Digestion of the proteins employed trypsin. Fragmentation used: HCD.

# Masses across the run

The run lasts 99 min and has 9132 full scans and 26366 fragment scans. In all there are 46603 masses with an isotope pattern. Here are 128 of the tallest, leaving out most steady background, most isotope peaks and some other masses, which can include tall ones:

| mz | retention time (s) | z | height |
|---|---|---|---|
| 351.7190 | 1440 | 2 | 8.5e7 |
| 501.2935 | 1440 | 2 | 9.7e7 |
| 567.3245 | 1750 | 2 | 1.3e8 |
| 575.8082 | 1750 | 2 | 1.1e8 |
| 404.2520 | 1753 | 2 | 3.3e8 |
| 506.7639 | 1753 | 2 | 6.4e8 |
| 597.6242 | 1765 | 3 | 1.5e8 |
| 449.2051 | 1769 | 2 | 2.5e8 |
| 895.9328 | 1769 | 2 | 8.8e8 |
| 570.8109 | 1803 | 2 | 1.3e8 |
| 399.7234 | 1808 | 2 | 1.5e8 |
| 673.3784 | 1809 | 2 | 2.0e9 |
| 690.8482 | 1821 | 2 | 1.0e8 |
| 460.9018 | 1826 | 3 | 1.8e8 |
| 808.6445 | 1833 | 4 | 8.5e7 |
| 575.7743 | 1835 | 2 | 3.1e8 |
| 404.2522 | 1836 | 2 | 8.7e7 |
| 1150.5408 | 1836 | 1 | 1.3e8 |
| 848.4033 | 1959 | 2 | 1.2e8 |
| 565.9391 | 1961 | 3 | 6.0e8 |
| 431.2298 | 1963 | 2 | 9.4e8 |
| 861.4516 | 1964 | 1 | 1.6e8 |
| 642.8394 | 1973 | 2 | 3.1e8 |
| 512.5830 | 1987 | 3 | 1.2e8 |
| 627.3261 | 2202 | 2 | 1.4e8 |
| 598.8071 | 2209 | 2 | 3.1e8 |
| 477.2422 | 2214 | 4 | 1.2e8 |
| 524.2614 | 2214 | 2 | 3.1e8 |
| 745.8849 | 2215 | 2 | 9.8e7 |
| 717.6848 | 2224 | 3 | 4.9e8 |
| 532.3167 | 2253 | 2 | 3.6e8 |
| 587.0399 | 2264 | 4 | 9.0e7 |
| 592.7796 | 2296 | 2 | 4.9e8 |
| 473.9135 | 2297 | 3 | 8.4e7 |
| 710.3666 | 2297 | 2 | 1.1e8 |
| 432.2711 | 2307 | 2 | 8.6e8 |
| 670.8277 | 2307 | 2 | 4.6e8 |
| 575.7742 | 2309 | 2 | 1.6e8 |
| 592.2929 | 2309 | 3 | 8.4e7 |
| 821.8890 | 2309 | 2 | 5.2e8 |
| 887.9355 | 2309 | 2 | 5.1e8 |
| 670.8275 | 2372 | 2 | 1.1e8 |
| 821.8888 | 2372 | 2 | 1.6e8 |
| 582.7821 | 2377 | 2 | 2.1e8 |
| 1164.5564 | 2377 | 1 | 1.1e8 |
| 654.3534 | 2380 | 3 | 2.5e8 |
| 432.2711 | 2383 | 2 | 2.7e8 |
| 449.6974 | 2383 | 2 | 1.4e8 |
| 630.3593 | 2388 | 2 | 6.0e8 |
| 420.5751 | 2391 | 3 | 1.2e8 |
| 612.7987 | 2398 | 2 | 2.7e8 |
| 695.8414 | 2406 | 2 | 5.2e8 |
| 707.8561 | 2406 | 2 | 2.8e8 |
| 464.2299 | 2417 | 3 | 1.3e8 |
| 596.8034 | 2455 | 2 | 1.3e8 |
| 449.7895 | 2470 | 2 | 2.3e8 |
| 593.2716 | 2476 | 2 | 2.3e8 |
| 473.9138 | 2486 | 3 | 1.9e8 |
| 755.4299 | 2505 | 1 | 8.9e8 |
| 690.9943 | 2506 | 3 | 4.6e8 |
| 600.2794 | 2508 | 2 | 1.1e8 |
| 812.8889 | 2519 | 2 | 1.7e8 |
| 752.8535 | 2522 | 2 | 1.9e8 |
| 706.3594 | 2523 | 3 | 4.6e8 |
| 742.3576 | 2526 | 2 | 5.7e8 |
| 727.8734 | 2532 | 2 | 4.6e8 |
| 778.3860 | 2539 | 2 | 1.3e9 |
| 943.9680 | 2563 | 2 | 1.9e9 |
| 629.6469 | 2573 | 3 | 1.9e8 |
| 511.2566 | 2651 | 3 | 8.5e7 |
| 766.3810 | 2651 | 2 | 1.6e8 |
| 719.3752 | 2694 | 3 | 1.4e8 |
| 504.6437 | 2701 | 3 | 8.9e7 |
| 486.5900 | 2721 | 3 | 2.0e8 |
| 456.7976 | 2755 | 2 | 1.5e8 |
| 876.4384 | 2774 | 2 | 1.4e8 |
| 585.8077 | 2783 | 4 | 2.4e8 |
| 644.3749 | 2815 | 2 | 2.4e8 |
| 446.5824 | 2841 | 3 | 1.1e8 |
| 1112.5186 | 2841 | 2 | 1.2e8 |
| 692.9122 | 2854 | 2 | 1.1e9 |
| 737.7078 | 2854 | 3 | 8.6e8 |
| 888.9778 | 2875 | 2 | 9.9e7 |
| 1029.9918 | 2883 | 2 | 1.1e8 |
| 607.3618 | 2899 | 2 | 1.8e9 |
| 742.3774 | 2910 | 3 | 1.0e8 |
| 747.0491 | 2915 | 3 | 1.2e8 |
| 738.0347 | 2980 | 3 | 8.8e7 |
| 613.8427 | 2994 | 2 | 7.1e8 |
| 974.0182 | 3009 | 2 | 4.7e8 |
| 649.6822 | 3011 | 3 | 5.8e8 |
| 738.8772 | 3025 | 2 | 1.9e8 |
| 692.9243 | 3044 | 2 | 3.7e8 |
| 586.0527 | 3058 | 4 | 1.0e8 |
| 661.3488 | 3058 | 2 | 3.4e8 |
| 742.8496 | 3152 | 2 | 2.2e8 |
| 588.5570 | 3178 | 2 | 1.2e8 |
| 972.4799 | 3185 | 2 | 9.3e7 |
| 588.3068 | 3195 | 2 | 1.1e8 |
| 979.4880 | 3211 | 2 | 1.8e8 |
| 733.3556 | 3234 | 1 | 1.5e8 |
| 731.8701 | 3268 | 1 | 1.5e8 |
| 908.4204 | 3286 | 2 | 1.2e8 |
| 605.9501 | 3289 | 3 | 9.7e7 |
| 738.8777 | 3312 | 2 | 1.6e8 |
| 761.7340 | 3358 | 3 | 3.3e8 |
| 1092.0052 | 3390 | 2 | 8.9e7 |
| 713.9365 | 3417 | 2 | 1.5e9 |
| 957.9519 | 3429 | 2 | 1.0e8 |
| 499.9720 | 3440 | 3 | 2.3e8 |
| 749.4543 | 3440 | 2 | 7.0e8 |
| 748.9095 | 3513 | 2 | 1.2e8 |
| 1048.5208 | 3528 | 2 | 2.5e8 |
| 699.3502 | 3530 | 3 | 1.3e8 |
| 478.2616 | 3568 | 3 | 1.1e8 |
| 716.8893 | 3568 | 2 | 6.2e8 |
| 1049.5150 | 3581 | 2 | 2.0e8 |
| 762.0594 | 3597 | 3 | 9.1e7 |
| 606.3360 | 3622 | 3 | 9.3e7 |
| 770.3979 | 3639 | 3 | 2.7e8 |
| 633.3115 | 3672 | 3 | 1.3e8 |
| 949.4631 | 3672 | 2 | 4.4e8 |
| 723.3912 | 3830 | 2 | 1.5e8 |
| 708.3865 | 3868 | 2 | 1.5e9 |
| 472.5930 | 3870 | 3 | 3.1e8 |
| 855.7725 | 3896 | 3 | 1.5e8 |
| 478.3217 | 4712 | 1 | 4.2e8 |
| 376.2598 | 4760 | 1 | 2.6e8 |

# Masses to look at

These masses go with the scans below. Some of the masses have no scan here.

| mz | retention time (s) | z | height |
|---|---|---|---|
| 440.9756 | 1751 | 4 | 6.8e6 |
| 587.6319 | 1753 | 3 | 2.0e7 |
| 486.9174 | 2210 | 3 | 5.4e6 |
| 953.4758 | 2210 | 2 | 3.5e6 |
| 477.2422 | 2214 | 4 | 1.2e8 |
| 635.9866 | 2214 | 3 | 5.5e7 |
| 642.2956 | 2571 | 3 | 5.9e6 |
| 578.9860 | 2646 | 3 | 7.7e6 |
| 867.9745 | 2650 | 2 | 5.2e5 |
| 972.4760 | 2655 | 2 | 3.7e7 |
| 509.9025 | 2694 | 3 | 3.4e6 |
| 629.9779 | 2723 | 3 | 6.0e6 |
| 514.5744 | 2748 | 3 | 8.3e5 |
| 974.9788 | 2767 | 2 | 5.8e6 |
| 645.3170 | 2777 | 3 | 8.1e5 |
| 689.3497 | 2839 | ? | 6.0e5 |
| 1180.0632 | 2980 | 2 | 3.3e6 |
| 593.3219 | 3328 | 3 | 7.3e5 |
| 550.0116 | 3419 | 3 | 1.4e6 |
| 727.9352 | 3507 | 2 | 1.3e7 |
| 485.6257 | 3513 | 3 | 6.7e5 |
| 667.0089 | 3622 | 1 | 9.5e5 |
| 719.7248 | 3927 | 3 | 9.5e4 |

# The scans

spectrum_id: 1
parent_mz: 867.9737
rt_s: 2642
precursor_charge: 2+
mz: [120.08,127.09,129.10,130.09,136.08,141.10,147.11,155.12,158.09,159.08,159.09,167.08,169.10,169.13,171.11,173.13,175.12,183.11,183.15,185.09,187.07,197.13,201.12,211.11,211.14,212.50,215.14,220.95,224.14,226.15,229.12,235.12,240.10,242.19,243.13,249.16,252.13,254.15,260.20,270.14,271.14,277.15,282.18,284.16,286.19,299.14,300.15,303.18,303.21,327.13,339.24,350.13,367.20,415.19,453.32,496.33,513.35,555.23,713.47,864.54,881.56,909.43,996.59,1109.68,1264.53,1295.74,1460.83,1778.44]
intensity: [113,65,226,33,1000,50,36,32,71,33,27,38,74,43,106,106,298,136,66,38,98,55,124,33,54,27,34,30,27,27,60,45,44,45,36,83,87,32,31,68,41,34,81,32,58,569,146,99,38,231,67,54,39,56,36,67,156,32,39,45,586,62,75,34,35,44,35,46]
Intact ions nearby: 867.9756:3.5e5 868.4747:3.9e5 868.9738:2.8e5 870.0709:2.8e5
Likeliest peptide: YYIGEIDPATVPLKR
P(correct): 99%
Also possible: none found
Annotated peaks:
  136.08 imm(Y)
  141.10 int(PA-CO)
  158.09 y(1)-NH3
  159.08 int(GE-CO)
  169.10 int(PA)
  169.13 int(VP-CO)
  171.11 int(IG)
  173.13 int(TV-CO)
  175.12 y(1)
  183.11 int(TV-H2O)
  183.15 int(PL-CO)
  187.07 int(GE)
  197.13 int(VP)
  201.12 int(TV)
  211.14 int(PL)
  215.14 int(EI-CO)
  229.12 int(ID)
  242.19 int(LK)
  243.13 int(EI)
  252.13 int(PAT-H2O)
  270.14 int(PAT)
  286.19 y(2)-NH3
  299.14 a(2)
  303.21 y(2)
  327.13 b(2)
  339.24 int(PLK)
  415.19 int(GEID)
  496.33 y(4)-NH3
  513.35 y(4)
  713.47 y(6)
  864.54 y(8)-NH3
  881.56 y(8)
  996.59 y(9)
  1109.68 y(10)
  1295.74 y(12)

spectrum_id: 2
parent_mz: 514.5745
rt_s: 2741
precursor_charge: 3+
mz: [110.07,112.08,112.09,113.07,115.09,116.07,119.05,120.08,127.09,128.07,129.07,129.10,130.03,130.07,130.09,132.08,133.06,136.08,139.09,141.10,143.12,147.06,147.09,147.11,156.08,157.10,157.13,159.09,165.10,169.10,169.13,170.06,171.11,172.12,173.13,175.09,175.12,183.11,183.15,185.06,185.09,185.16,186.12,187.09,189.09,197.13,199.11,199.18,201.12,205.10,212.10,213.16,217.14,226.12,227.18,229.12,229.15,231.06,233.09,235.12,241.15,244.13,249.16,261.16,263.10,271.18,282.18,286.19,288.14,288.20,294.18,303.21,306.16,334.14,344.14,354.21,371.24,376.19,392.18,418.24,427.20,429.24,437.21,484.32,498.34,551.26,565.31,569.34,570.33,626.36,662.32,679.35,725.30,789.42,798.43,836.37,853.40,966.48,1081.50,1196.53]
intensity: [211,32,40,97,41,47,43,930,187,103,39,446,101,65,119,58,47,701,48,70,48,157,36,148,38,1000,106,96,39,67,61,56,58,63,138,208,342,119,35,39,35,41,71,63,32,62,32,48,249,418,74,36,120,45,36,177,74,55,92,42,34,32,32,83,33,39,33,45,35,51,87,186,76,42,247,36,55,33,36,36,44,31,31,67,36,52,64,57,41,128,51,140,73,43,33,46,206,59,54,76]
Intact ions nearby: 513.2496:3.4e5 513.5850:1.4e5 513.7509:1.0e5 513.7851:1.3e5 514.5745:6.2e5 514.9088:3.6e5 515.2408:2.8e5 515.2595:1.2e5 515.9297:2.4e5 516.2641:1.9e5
Likeliest peptide: TMLDDLC[+71.0371]NFDRK
P(correct): 90%
Also possible: none found
Annotated peaks:
  112.09 imm(R-NH3)
  120.08 imm(F)
  129.10 y(1)-H2O
  130.09 y(1)-NH3
  147.11 y(1)
  205.10 a(2)
  233.09 b(2)
  286.19 y(2)-NH3
  303.21 y(2)
  344.14 int(LDD)
  418.24 y(3)
  427.20 y(6)++
  437.21 y(10)+++
  565.31 y(4)
  662.32 y(5)-NH3
  679.35 y(5)
  836.37 y(6)-NH3
  853.40 y(6)
  966.48 y(7)
  1081.50 y(8)
  1196.53 y(9)

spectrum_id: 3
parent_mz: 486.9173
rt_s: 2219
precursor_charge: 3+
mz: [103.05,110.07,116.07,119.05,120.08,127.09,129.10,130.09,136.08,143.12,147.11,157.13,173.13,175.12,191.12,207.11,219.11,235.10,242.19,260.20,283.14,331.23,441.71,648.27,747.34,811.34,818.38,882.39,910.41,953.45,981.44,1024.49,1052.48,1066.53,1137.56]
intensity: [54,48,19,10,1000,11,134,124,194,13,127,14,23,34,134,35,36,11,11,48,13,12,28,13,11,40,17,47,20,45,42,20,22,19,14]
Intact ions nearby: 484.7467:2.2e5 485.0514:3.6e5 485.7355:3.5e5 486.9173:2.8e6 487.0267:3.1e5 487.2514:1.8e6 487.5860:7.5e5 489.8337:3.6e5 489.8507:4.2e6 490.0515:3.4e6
Likeliest peptide: FAYFDRDNVALK
P(correct): 75%
Also possible: another sequence or form 25%
Annotated peaks:
  120.08 imm(F)
  129.10 y(1)-H2O
  130.09 y(1)-NH3
  136.08 imm(Y)
  147.11 y(1)
  191.12 a(2)
  219.11 b(2)
  242.19 y(2)-H2O
  260.20 y(2)
  331.23 y(3)

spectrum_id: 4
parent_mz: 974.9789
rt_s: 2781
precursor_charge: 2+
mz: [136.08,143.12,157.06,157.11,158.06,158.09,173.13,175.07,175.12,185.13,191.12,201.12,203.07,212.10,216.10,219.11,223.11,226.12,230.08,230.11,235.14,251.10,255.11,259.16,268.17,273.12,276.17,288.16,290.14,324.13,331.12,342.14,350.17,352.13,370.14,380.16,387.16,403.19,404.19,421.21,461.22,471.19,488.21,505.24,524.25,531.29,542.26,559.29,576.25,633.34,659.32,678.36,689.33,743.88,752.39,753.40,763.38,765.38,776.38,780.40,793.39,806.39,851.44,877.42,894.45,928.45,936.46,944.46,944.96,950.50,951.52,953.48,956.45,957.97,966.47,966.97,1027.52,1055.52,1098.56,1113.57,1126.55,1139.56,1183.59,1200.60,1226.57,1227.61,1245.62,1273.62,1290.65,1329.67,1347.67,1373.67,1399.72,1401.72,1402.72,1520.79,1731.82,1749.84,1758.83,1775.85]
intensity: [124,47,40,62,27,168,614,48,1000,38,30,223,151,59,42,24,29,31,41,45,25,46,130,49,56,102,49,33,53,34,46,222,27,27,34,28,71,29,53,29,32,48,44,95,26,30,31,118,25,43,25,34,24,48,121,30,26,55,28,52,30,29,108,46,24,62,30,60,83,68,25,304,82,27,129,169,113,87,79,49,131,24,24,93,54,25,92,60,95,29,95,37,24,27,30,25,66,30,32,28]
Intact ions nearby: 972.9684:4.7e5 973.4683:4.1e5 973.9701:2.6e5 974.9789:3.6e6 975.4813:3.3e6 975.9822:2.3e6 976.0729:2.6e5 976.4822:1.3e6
Likeliest peptide: none found

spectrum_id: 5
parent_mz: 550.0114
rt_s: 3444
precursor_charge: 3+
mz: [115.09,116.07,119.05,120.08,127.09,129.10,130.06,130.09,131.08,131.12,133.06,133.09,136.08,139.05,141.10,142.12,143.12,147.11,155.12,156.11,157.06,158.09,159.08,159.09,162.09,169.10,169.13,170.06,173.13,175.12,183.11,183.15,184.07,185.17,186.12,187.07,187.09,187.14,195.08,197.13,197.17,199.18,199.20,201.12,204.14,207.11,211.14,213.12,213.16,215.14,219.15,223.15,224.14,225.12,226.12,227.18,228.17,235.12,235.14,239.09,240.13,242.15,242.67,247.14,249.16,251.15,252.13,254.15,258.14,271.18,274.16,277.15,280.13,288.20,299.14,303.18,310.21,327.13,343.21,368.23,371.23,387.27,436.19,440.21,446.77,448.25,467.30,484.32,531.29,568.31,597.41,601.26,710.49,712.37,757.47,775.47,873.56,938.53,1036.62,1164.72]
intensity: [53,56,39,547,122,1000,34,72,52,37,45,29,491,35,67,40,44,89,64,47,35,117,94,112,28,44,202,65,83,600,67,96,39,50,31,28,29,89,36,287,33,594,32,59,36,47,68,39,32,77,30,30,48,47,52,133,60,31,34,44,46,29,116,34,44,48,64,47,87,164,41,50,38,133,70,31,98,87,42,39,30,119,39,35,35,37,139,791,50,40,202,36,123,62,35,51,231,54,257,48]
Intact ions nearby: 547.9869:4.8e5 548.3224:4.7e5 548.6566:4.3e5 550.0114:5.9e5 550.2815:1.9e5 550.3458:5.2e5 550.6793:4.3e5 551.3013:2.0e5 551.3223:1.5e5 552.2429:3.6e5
Likeliest peptide: LITGVKYYILPVIR
P(correct): 90%
Also possible: LLTGVKYYILPVIR 10%
Mass alone cannot separate the I and L versions.
Annotated peaks, taking the likeliest candidate:
  131.08 int(TG-CO)
  136.08 imm(Y)
  158.09 y(1)-NH3
  159.08 int(TG)
  169.13 int(PV-CO)
  175.12 y(1)
  183.15 int(LP-CO)
  185.17 int(VI-CO)
  187.14 int(IT-CO)
  197.13 int(PV)
  199.18 a(2)
  211.14 int(LP)
  213.16 int(VI)
  215.14 int(IT)
  227.18 b(2)
  228.17 int(VK)
  240.13 int(TGV-H2O)
  242.67 y(4)++
  249.16 int(YI-CO)
  258.14 int(TGV)
  271.18 y(2)-NH3
  277.15 int(YI)
  288.20 y(2)
  299.14 int(YY-CO)
  310.21 b(3)-H2O
  327.13 int(YY)
  371.23 int(ITGV)
  387.27 y(3)
  448.25 int(GVKY)
  467.30 y(4)-NH3
  484.32 y(4)
  568.31 int(KYYI)
  597.41 y(5)
  710.49 y(6)
  757.47 b(7)-H2O
  775.47 b(7)
  873.56 y(7)
  938.53 b(8)
  1036.62 y(8)

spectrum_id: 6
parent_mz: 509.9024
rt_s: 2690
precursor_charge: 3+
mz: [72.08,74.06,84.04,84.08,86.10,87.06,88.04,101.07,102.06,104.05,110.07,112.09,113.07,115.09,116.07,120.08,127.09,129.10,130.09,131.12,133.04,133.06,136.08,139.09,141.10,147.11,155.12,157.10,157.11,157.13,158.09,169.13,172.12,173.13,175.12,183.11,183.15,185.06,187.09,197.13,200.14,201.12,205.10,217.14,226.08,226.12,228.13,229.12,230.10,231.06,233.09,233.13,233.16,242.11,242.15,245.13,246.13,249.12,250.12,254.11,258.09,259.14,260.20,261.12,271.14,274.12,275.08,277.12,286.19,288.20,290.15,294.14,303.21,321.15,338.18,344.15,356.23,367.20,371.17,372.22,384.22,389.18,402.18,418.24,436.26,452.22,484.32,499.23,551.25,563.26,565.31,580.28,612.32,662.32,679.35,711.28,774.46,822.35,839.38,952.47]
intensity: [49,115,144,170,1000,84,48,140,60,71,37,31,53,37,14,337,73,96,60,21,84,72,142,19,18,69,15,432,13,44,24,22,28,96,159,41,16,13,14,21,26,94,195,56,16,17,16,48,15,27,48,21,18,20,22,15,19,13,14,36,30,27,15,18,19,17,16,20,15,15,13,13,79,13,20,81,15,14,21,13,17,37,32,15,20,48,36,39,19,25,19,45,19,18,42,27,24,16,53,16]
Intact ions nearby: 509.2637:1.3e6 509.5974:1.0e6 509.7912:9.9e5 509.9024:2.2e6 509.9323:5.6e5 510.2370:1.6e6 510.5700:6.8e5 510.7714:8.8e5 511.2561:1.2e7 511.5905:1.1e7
Compared with scan 2, the neutral mass is about 14.02 Da lighter. Recurring here: scan 2's b(2), y(1), y(2), y(3), y(4) and y(5). Moved by the same mass: scan 2's y(6) to 839.38, y(7) to 952.47.
Likeliest peptide: TMLDDLC[+57.0215]NFDRK
P(correct): 99%
Also possible: none found
Annotated peaks:
  74.06 y(1)++
  84.08 imm(K-NH3)
  86.10 imm(L/I)
  87.06 imm(N)
  88.04 imm(D)
  104.05 imm(M)
  112.09 imm(R-NH3)
  120.08 imm(F)
  129.10 y(1)-H2O
  130.09 y(1)-NH3
  133.04 imm(C(cam))
  147.11 y(1)
  205.10 a(2)
  233.09 b(2)
  286.19 y(2)-NH3
  303.21 y(2)
  344.15 int(LDD)
  418.24 y(3)
  565.31 y(4)
  662.32 y(5)-NH3
  679.35 y(5)
  822.35 y(6)-NH3
  839.38 y(6)
  952.47 y(7)

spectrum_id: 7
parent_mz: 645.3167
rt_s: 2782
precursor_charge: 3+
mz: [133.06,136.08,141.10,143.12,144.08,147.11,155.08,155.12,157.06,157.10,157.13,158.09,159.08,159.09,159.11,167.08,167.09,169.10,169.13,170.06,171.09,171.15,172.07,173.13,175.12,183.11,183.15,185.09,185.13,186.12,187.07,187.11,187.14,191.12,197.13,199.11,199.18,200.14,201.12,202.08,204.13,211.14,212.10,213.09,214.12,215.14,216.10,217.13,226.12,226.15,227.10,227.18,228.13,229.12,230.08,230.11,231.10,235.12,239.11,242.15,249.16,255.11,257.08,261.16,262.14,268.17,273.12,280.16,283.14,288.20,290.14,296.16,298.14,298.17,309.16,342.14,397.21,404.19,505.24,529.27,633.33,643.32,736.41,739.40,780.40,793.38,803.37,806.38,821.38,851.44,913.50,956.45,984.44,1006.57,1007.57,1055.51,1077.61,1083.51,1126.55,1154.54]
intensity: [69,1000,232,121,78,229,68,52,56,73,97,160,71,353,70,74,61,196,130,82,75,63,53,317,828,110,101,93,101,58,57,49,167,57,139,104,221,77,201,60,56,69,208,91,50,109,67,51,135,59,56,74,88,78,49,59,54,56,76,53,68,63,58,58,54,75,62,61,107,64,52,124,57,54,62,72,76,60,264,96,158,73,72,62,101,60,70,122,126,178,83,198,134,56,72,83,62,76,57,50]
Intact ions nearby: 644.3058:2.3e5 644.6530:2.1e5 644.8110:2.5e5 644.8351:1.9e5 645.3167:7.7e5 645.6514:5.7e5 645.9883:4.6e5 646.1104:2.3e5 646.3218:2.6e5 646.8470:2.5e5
Likeliest peptide: [+27.9949]-SLSDRFSYVAFKTNDR
P(correct): 45%
Also possible: SLS[+27.9949]DRFSYVAFKTNDR 10%; SLSDRFS[+27.9949]YVAFKTNDR 10%; another sequence or form 35%
The doubt is over which residue is modified.
Annotated peaks, taking the likeliest candidate:
  136.08 imm(Y)
  158.09 y(1)-NH3
  175.12 y(1)
  201.12 a(2)
  229.12 b(2)
  273.12 y(2)-NH3
  290.14 y(2)
  298.14 b(3)-H2O
  404.19 y(3)
  505.24 y(4)
  633.33 y(5)
  780.40 y(6)
  793.38 a(7)
  803.37 b(7)-H2O
  821.38 b(7)
  851.44 y(7)
  956.45 a(8)
  984.44 b(8)
  1055.51 a(9)
  1083.51 b(9)
  1126.55 a(10)
  1154.54 b(10)

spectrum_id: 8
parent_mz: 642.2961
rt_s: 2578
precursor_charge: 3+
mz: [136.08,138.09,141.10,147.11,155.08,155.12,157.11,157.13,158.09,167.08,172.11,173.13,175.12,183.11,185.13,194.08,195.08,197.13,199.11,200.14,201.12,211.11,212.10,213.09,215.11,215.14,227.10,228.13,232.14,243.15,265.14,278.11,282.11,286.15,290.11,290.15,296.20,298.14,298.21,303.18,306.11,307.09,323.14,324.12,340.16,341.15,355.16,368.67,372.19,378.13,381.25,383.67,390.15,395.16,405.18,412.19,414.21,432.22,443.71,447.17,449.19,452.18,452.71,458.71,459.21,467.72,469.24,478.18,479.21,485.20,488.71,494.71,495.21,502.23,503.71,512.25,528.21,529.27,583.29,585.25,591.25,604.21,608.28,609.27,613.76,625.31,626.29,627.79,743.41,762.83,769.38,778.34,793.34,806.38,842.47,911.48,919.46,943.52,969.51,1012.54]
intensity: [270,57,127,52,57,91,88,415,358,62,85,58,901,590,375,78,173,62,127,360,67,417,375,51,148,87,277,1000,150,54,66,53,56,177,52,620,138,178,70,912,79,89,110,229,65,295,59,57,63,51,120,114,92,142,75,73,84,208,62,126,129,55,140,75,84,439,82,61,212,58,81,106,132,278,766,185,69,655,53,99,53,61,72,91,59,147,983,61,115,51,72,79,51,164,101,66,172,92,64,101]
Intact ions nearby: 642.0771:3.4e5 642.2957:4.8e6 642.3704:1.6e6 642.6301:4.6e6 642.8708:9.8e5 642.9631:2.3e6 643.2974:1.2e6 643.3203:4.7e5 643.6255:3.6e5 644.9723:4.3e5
Likeliest peptide: LNIGPSSSPDIYNPEAGR + a calcium ion in place of two protons (+37.947 Da) (site open)
P(correct): 90%
Also possible: none found
Annotated peaks:
  136.08 imm(Y)
  155.08 int(GP)
  157.11 y(1)-H2O
  158.09 y(1)-NH3
  175.12 y(1)
  199.11 int(PE-CO)
  200.14 a(2)
  211.11 b(2)-NH3
  212.10 int(NP)
  215.11 y(2)-NH3
  227.10 int(PE)
  228.13 b(2)
  232.14 y(2)
  265.14 y(5)++
  278.11 int(YN)
  286.15 y(3)-NH3
  298.14 int(PEA)
  303.18 y(3)
  323.14 int(NPE-H2O)
  341.15 int(NPE)
  355.16 int(PEAG)
  412.19 int(NPEA)
  414.21 y(4)-H2O
  432.22 y(4)
  512.25 y(5)-NH3
  528.21 y(9)-NH3++
  529.27 y(5)
  585.25 y(10)++
  625.31 y(6)-H2O
  626.29 y(6)-NH3
  806.38 y(7)
  919.46 y(8)

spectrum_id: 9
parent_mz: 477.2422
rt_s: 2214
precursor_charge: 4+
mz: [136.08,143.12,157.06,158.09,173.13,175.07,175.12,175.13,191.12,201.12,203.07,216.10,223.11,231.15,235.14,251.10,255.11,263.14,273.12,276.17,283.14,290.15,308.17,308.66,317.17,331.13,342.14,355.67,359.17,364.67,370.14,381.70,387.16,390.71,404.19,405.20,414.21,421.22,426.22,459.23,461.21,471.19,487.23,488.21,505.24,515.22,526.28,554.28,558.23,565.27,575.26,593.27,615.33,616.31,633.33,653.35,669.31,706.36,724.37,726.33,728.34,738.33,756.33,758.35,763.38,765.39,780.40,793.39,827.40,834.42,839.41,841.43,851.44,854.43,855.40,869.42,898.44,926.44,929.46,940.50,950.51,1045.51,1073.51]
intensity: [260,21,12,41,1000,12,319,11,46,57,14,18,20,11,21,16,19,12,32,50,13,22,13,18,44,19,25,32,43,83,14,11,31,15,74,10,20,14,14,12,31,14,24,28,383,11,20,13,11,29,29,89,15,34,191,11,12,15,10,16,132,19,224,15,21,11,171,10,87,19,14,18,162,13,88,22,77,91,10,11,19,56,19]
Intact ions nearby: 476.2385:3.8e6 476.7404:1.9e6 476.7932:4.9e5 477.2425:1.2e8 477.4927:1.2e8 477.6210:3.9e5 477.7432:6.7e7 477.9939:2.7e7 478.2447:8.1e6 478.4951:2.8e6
Likeliest peptide: SLSDRFSYVAFKTNDR
P(correct): 99%
Also possible: none found
Annotated peaks:
  136.08 imm(Y)
  158.09 y(1)-NH3
  173.13 a(2)
  175.07 int(SD-CO)
  175.12 y(1)
  201.12 b(2)
  203.07 int(SD)
  216.10 int(TN)
  223.11 int(SY-CO)
  235.14 int(YV-CO)
  251.10 int(SY)
  263.14 int(YV)
  273.12 y(2)-NH3
  276.17 int(FK)
  290.15 y(2)
  308.17 y(5)-H2O++
  308.66 y(5)-NH3++
  317.17 y(5)++
  331.13 int(TND)
  359.17 int(SDR)
  381.70 y(6)-H2O++
  387.16 y(3)-NH3
  390.71 y(6)++
  404.19 y(3)
  426.22 y(7)++
  487.23 y(4)-H2O
  488.21 y(4)-NH3
  505.24 y(4)
  615.33 y(5)-H2O
  616.31 y(5)-NH3
  633.33 y(5)
  706.36 b(6)
  763.38 y(6)-NH3
  765.39 a(7)
  780.40 y(6)
  793.39 b(7)
  834.42 y(7)-NH3
  851.44 y(7)
  950.51 y(8)

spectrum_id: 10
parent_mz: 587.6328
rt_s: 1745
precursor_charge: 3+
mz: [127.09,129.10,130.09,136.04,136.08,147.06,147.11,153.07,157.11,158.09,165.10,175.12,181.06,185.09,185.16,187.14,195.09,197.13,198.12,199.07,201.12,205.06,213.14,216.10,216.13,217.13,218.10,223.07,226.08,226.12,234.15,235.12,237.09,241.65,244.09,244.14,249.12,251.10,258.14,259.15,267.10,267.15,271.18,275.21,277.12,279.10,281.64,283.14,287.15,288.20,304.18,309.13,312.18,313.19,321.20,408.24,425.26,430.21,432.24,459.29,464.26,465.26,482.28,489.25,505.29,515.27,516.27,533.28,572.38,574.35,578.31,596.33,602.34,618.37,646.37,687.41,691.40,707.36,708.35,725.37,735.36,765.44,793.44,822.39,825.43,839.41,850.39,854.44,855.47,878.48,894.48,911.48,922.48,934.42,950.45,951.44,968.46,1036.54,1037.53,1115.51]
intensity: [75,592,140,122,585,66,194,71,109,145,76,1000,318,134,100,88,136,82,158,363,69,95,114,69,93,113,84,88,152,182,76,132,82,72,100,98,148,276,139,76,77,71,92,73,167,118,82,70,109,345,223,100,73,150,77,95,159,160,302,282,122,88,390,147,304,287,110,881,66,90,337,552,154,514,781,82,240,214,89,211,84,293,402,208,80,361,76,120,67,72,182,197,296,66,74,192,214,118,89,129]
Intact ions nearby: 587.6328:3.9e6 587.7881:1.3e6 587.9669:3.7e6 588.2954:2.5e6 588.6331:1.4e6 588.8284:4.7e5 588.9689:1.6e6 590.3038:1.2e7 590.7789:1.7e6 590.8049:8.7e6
Likeliest peptide: RFQTLFENENGHIR
P(correct): 99%
Also possible: none found
Annotated peaks:
  157.11 y(1)-H2O
  158.09 y(1)-NH3
  175.12 y(1)
  195.09 int(GH)
  213.14 y(3)++
  216.10 int(EN-CO)
  226.08 int(EN-H2O)
  241.65 y(4)++
  244.09 int(EN)
  249.12 int(FE-CO)
  258.14 b(4)-H2O++
  267.15 b(4)++
  271.18 y(2)-NH3
  277.12 int(FE)
  287.15 b(2)-NH3
  288.20 y(2)
  304.18 b(2)
  309.13 int(NGH)
  408.24 y(3)-NH3
  425.26 y(3)
  432.24 b(3)
  465.26 y(4)-NH3
  482.28 y(4)
  505.29 a(4)
  515.27 b(4)-H2O
  533.28 b(4)
  596.33 y(5)
  618.37 a(5)
  646.37 b(5)
  707.36 y(6)-H2O
  708.35 y(6)-NH3
  725.37 y(6)
  765.44 a(6)
  793.44 b(6)
  822.39 y(7)-NH3
  839.41 y(7)
  894.48 a(7)
  922.48 b(7)
  950.45 y(8)-H2O
  951.44 y(8)-NH3
  968.46 y(8)
  1115.51 y(9)

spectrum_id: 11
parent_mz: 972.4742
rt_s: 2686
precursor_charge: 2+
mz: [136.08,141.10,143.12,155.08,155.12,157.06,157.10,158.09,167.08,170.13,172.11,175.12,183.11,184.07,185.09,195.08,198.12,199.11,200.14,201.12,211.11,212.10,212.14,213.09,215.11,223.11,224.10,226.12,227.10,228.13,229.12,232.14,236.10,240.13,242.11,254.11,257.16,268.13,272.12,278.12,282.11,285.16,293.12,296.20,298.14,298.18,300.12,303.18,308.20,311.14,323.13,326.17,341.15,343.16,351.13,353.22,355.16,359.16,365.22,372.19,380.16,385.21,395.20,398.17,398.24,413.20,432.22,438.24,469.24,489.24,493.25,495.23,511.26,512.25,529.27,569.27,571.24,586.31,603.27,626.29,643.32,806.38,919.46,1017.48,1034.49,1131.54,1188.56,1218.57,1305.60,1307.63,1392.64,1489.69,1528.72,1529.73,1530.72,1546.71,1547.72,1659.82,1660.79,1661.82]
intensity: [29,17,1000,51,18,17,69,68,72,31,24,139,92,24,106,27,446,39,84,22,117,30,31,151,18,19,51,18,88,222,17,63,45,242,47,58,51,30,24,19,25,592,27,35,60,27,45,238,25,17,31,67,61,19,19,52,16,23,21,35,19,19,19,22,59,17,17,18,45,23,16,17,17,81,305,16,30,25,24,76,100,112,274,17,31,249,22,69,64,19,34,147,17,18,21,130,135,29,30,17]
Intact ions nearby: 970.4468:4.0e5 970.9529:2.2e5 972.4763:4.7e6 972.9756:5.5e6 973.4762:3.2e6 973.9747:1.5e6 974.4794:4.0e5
Compared with scan 8, this peptide measures about 19.07 Da heavier. The peaks in common include that scan's y(1), y(2), y(3), y(4), y(5), y(7) and y(8).
Likeliest peptide: [+57.0215]-LNIGPSSSPDIYNPEAGR
P(correct): 70%
Also possible: another sequence or form 30%
Annotated peaks:
  136.08 imm(Y)
  143.12 a(1)
  155.08 int(GP)
  157.10 int(PS-CO)
  158.09 y(1)-NH3
  167.08 int(PS-H2O)
  175.12 y(1)
  185.09 int(PS)
  199.11 int(PE-CO)
  200.14 int(NI-CO)
  201.12 int(DI-CO)
  212.10 int(NP)
  213.09 int(PD)
  215.11 y(2)-NH3
  224.10 int(GPS-H2O)
  227.10 int(PE)
  228.13 int(NI)
  229.12 int(DI)
  232.14 y(2)
  242.11 int(GPS)
  254.11 int(PSS-H2O)
  257.16 a(2)
  268.13 b(2)-NH3
  272.12 int(PSS)
  278.12 int(YN)
  282.11 int(SPD-H2O)
  285.16 b(2)
  298.14 int(PEA)
  300.12 int(SPD)
  303.18 y(3)
  323.13 int(NPE-H2O)
  326.17 int(PDI)
  341.15 int(NPE)
  355.16 int(PEAG)
  359.16 int(PSSS)
  398.24 b(3)
  413.20 int(SPDI)
  432.22 y(4)
  438.24 b(4)-NH3
  489.24 int(PDIY)
  511.26 y(5)-H2O
  512.25 y(5)-NH3
  529.27 y(5)
  571.24 int(PSSSPD)
  603.27 int(PDIYN)
  626.29 y(6)-NH3
  643.32 y(6)
  806.38 y(7)
  919.46 y(8)
  1034.49 y(9)
  1131.54 y(10)
  1218.57 y(11)
  1305.60 y(12)
  1392.64 y(13)
  1489.69 y(14)
  1546.71 y(15)
  1547.72 y(15) M+1

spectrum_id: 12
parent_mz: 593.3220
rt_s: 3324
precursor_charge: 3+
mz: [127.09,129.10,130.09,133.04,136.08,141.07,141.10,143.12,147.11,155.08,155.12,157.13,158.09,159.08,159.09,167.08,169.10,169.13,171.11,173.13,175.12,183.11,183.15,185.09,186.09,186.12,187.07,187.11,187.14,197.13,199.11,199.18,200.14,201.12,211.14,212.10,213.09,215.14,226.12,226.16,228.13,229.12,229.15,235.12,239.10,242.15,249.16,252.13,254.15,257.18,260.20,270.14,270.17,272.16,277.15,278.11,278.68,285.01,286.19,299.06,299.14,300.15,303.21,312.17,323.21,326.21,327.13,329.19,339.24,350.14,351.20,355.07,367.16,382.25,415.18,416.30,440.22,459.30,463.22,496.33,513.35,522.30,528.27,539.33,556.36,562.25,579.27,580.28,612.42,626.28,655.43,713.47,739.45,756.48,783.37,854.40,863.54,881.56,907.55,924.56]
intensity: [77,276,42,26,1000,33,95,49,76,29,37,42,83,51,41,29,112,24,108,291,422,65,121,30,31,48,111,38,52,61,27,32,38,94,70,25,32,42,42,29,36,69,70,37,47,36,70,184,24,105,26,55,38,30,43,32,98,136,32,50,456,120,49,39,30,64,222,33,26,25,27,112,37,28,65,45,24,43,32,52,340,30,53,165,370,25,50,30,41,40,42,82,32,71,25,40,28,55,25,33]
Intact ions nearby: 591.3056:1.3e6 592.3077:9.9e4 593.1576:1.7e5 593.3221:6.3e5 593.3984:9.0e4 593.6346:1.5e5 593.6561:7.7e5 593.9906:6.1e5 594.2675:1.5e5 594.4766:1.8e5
Compared with scan 1, the neutral mass is about 43.01 Da heavier. The peaks in common include scan 1's b(2) and y(1). Moved by the same mass: that scan's y(4) to 556.36, y(6) to 756.48, y(8) to 924.56.
Likeliest peptide: YYIGEIDPATVPLK[+43.0058]R
P(correct): 90%
Also possible: none found
Annotated peaks:
  136.08 imm(Y)
  158.09 y(1)-NH3
  175.12 y(1)
  252.13 int(PAT-H2O)
  254.15 int(ATV-H2O)
  270.14 int(PAT)
  270.17 y(4)-NH3++
  272.16 int(ATV)
  278.68 y(4)++
  299.14 a(2)
  327.13 b(2)
  329.19 y(2)-NH3
  382.25 int(PLK[+43.0058])
  415.18 int(GEID)
  440.22 b(3)
  459.30 y(3)
  463.22 int(YIGE)
  539.33 y(4)-NH3
  556.36 y(4)
  626.28 b(5)
  655.43 y(5)
  739.45 y(6)-NH3
  756.48 y(6)
  854.40 b(7)
  907.55 y(8)-NH3
  924.56 y(8)

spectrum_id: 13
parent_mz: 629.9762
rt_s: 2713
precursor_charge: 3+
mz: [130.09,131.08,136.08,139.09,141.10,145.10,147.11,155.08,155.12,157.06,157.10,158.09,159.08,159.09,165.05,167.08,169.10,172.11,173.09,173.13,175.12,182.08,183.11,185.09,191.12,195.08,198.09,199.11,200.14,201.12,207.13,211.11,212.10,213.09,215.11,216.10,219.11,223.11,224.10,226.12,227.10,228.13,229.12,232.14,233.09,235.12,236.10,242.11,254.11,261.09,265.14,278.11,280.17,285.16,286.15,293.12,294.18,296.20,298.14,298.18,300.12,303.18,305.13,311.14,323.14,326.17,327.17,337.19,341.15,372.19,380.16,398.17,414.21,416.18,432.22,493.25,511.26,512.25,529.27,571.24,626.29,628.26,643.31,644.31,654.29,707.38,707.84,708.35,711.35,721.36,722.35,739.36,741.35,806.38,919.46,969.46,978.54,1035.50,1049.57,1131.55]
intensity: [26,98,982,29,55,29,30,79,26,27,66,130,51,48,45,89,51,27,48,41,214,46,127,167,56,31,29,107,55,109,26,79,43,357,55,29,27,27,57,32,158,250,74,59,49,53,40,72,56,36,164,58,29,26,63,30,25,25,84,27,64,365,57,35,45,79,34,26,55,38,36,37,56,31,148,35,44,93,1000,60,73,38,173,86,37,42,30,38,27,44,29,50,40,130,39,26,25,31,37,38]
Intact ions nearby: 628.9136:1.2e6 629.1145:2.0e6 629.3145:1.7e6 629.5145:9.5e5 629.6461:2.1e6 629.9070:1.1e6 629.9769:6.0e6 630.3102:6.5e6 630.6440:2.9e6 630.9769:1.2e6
Likeliest peptide: LN[+0.9840]IGPSSSPDIYNPEAGR
P(correct): 45%
Also possible: LNIGPSSSPDIYNPEAGR picked at isotope +1 5%; another sequence or form 50%
Either deamidation, or the instrument picked a heavier isotope.
Annotated peaks, taking the likeliest candidate:
  136.08 imm(Y)
  155.08 int(GP)
  157.10 int(PS-CO)
  158.09 y(1)-NH3
  167.08 int(PS-H2O)
  175.12 y(1)
  185.09 int(PS)
  199.11 int(PE-CO)
  201.12 a(2)
  211.11 b(2)-H2O
  212.10 int(NP)
  213.09 int(PD)
  215.11 y(2)-NH3
  224.10 int(GPS-H2O)
  227.10 int(PE)
  229.12 b(2)
  232.14 y(2)
  242.11 int(GPS)
  265.14 y(5)++
  278.11 int(YN)
  286.15 y(3)-NH3
  298.14 int(PEA)
  300.12 int(SPD)
  303.18 y(3)
  326.17 int(PDI)
  341.15 int(NPE)
  414.21 y(4)-H2O
  432.22 y(4)
  511.26 y(5)-H2O
  512.25 y(5)-NH3
  529.27 y(5)
  571.24 int(PSSSPD)
  626.29 y(6)-NH3
  643.31 y(6)
  739.36 b(8)-H2O
  806.38 y(7)
  919.46 y(8)
  969.46 b(10)
  1131.55 y(10)

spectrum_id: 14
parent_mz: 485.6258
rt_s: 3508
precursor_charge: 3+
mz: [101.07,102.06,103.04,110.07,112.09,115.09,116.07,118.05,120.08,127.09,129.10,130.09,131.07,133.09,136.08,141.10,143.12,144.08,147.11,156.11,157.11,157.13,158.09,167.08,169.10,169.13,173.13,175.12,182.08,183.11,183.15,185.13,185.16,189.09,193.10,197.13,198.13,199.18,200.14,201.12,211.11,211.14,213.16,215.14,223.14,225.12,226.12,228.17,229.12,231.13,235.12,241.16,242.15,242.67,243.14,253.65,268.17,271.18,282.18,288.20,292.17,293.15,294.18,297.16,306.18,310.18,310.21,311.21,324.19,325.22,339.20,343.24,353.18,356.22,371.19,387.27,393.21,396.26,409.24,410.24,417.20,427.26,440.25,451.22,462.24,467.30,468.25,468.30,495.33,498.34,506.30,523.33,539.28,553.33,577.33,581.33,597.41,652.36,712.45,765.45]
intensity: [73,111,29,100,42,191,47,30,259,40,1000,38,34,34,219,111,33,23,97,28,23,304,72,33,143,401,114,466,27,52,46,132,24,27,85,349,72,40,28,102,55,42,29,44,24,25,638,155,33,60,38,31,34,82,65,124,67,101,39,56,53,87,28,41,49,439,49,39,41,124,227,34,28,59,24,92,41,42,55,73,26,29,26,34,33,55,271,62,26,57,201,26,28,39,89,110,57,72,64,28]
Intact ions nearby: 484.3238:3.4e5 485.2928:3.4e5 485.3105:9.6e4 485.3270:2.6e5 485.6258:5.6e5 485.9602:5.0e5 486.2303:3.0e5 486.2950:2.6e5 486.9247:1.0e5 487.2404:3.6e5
Likeliest peptide: LAPQLEILAPVKY
P(correct): 99%
Also possible: none found
Annotated peaks:
  101.07 imm(Q)
  102.06 imm(E)
  136.08 imm(Y)
  157.13 a(2)
  182.08 y(1)
  185.13 b(2)
  253.65 y(4)++
  268.17 int(APV)
  282.18 b(3)
  292.17 y(2)-H2O
  293.15 y(2)-NH3
  297.16 int(APQ)
  310.18 y(2)
  325.22 int(PVK)
  339.20 int(PQL)
  353.18 int(QLE-H2O)
  356.22 int(LEI)
  371.19 int(QLE)
  393.21 b(4)-NH3
  396.26 int(APVK)
  409.24 y(3)
  410.24 b(4)
  427.26 int(EILA)
  468.25 int(PQLE)
  495.33 a(5)
  506.30 y(4)
  523.33 b(5)
  577.33 y(5)
  581.33 int(PQLEI)
  652.36 b(6)
  765.45 b(7)

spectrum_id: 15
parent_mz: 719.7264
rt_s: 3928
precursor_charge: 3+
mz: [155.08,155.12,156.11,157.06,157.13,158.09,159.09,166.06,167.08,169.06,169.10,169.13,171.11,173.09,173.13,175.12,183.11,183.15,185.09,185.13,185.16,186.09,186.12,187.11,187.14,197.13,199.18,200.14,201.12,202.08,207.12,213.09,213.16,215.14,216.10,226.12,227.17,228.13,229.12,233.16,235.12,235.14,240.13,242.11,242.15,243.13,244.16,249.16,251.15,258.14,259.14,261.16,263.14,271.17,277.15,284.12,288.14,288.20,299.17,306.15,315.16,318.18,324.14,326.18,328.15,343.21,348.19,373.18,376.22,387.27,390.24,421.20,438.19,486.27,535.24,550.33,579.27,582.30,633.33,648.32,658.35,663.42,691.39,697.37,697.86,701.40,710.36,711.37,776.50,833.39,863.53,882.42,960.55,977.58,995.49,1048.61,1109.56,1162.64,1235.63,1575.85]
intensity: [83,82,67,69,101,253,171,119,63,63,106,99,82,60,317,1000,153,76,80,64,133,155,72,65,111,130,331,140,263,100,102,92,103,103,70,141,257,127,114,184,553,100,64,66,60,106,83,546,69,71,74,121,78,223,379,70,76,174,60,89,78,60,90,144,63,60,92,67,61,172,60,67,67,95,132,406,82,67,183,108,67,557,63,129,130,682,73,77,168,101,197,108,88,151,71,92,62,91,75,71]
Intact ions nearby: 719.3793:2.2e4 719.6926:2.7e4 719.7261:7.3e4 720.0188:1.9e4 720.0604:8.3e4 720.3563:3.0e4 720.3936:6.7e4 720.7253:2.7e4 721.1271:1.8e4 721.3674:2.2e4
Likeliest peptide: IYAPHWNINANSLLYVIR
P(correct): 99%
Also possible: none found
Annotated peaks:
  158.09 y(1)-NH3
  159.09 imm(W)
  175.12 y(1)
  249.16 a(2)
  259.14 b(2)-H2O
  271.17 y(2)-NH3
  277.15 b(2)
  288.20 y(2)
  299.17 int(INA)
  306.15 int(APH)
  315.16 int(NSL)
  348.19 b(3)
  376.22 int(LYV)
  387.27 y(3)
  390.24 int(LLY)
  421.20 int(PHW)
  438.19 int(HWN)
  535.24 int(PHWN)
  550.33 y(4)
  582.30 b(5)
  648.32 int(PHWNI)
  663.42 y(5)
  776.50 y(6)
  863.53 y(7)
  882.42 b(7)
  960.55 y(8)-NH3
  977.58 y(8)
  1048.61 y(9)
  1109.56 b(9)
  1575.85 y(13)

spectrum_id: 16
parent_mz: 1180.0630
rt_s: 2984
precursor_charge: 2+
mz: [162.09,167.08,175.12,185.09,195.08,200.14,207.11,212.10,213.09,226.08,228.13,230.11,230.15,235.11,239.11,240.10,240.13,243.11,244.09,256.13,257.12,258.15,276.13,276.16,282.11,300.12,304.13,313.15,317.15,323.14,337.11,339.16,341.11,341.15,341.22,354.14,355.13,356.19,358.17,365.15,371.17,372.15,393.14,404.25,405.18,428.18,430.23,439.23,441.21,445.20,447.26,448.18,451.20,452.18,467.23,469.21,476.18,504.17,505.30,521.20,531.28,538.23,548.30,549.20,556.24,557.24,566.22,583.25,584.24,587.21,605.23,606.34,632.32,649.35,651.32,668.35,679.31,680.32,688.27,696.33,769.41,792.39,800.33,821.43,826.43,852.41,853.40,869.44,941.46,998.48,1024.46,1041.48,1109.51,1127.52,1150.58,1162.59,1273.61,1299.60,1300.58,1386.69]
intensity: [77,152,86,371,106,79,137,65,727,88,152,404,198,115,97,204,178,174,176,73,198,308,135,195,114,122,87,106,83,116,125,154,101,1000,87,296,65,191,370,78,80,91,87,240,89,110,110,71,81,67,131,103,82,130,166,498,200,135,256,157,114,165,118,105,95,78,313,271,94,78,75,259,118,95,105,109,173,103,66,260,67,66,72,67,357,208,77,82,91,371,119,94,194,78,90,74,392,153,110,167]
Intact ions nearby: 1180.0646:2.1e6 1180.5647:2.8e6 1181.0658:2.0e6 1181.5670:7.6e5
Likeliest peptide: unidentified

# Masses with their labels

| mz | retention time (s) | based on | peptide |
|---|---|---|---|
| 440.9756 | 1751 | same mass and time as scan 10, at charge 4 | RFQTLFENENGHIR |
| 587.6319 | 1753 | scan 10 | RFQTLFENENGHIR |
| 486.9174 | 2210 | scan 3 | FAYFDRDNVALK (uncertain) |
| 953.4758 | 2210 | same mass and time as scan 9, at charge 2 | SLSDRFSYVAFKTNDR |
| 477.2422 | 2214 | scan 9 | SLSDRFSYVAFKTNDR |
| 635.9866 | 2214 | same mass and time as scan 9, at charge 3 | SLSDRFSYVAFKTNDR |
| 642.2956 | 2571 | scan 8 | LNIGPSSSPDIYNPEAGR with a calcium ion in place of two protons (+37.947 Da) (unlocalised) |
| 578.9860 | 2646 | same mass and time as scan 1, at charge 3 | YYIGEIDPATVPLKR |
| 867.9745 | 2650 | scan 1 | YYIGEIDPATVPLKR |
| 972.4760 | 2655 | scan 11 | [+57.0215]-LNIGPSSSPDIYNPEAGR (uncertain) |
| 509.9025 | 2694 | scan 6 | TMLDDLC[+57.0215]NFDRK |
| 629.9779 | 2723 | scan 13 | LN[+0.9840]IGPSSSPDIYNPEAGR (only a guess) |
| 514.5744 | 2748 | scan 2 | TMLDDLC[+71.0371]NFDRK |
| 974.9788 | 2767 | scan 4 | unlabelled |
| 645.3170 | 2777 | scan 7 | [+27.9949]-SLSDRFSYVAFKTNDR (only a guess) |
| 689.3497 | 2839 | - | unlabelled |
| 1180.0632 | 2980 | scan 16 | unlabelled |
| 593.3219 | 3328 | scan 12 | YYIGEIDPATVPLK[+43.0058]R |
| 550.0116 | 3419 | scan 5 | LITGVKYYILPVIR |
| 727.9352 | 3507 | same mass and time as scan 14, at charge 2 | LAPQLEILAPVKY |
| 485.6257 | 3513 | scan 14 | LAPQLEILAPVKY |
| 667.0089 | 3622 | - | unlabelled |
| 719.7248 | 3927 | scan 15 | IYAPHWNINANSLLYVIR |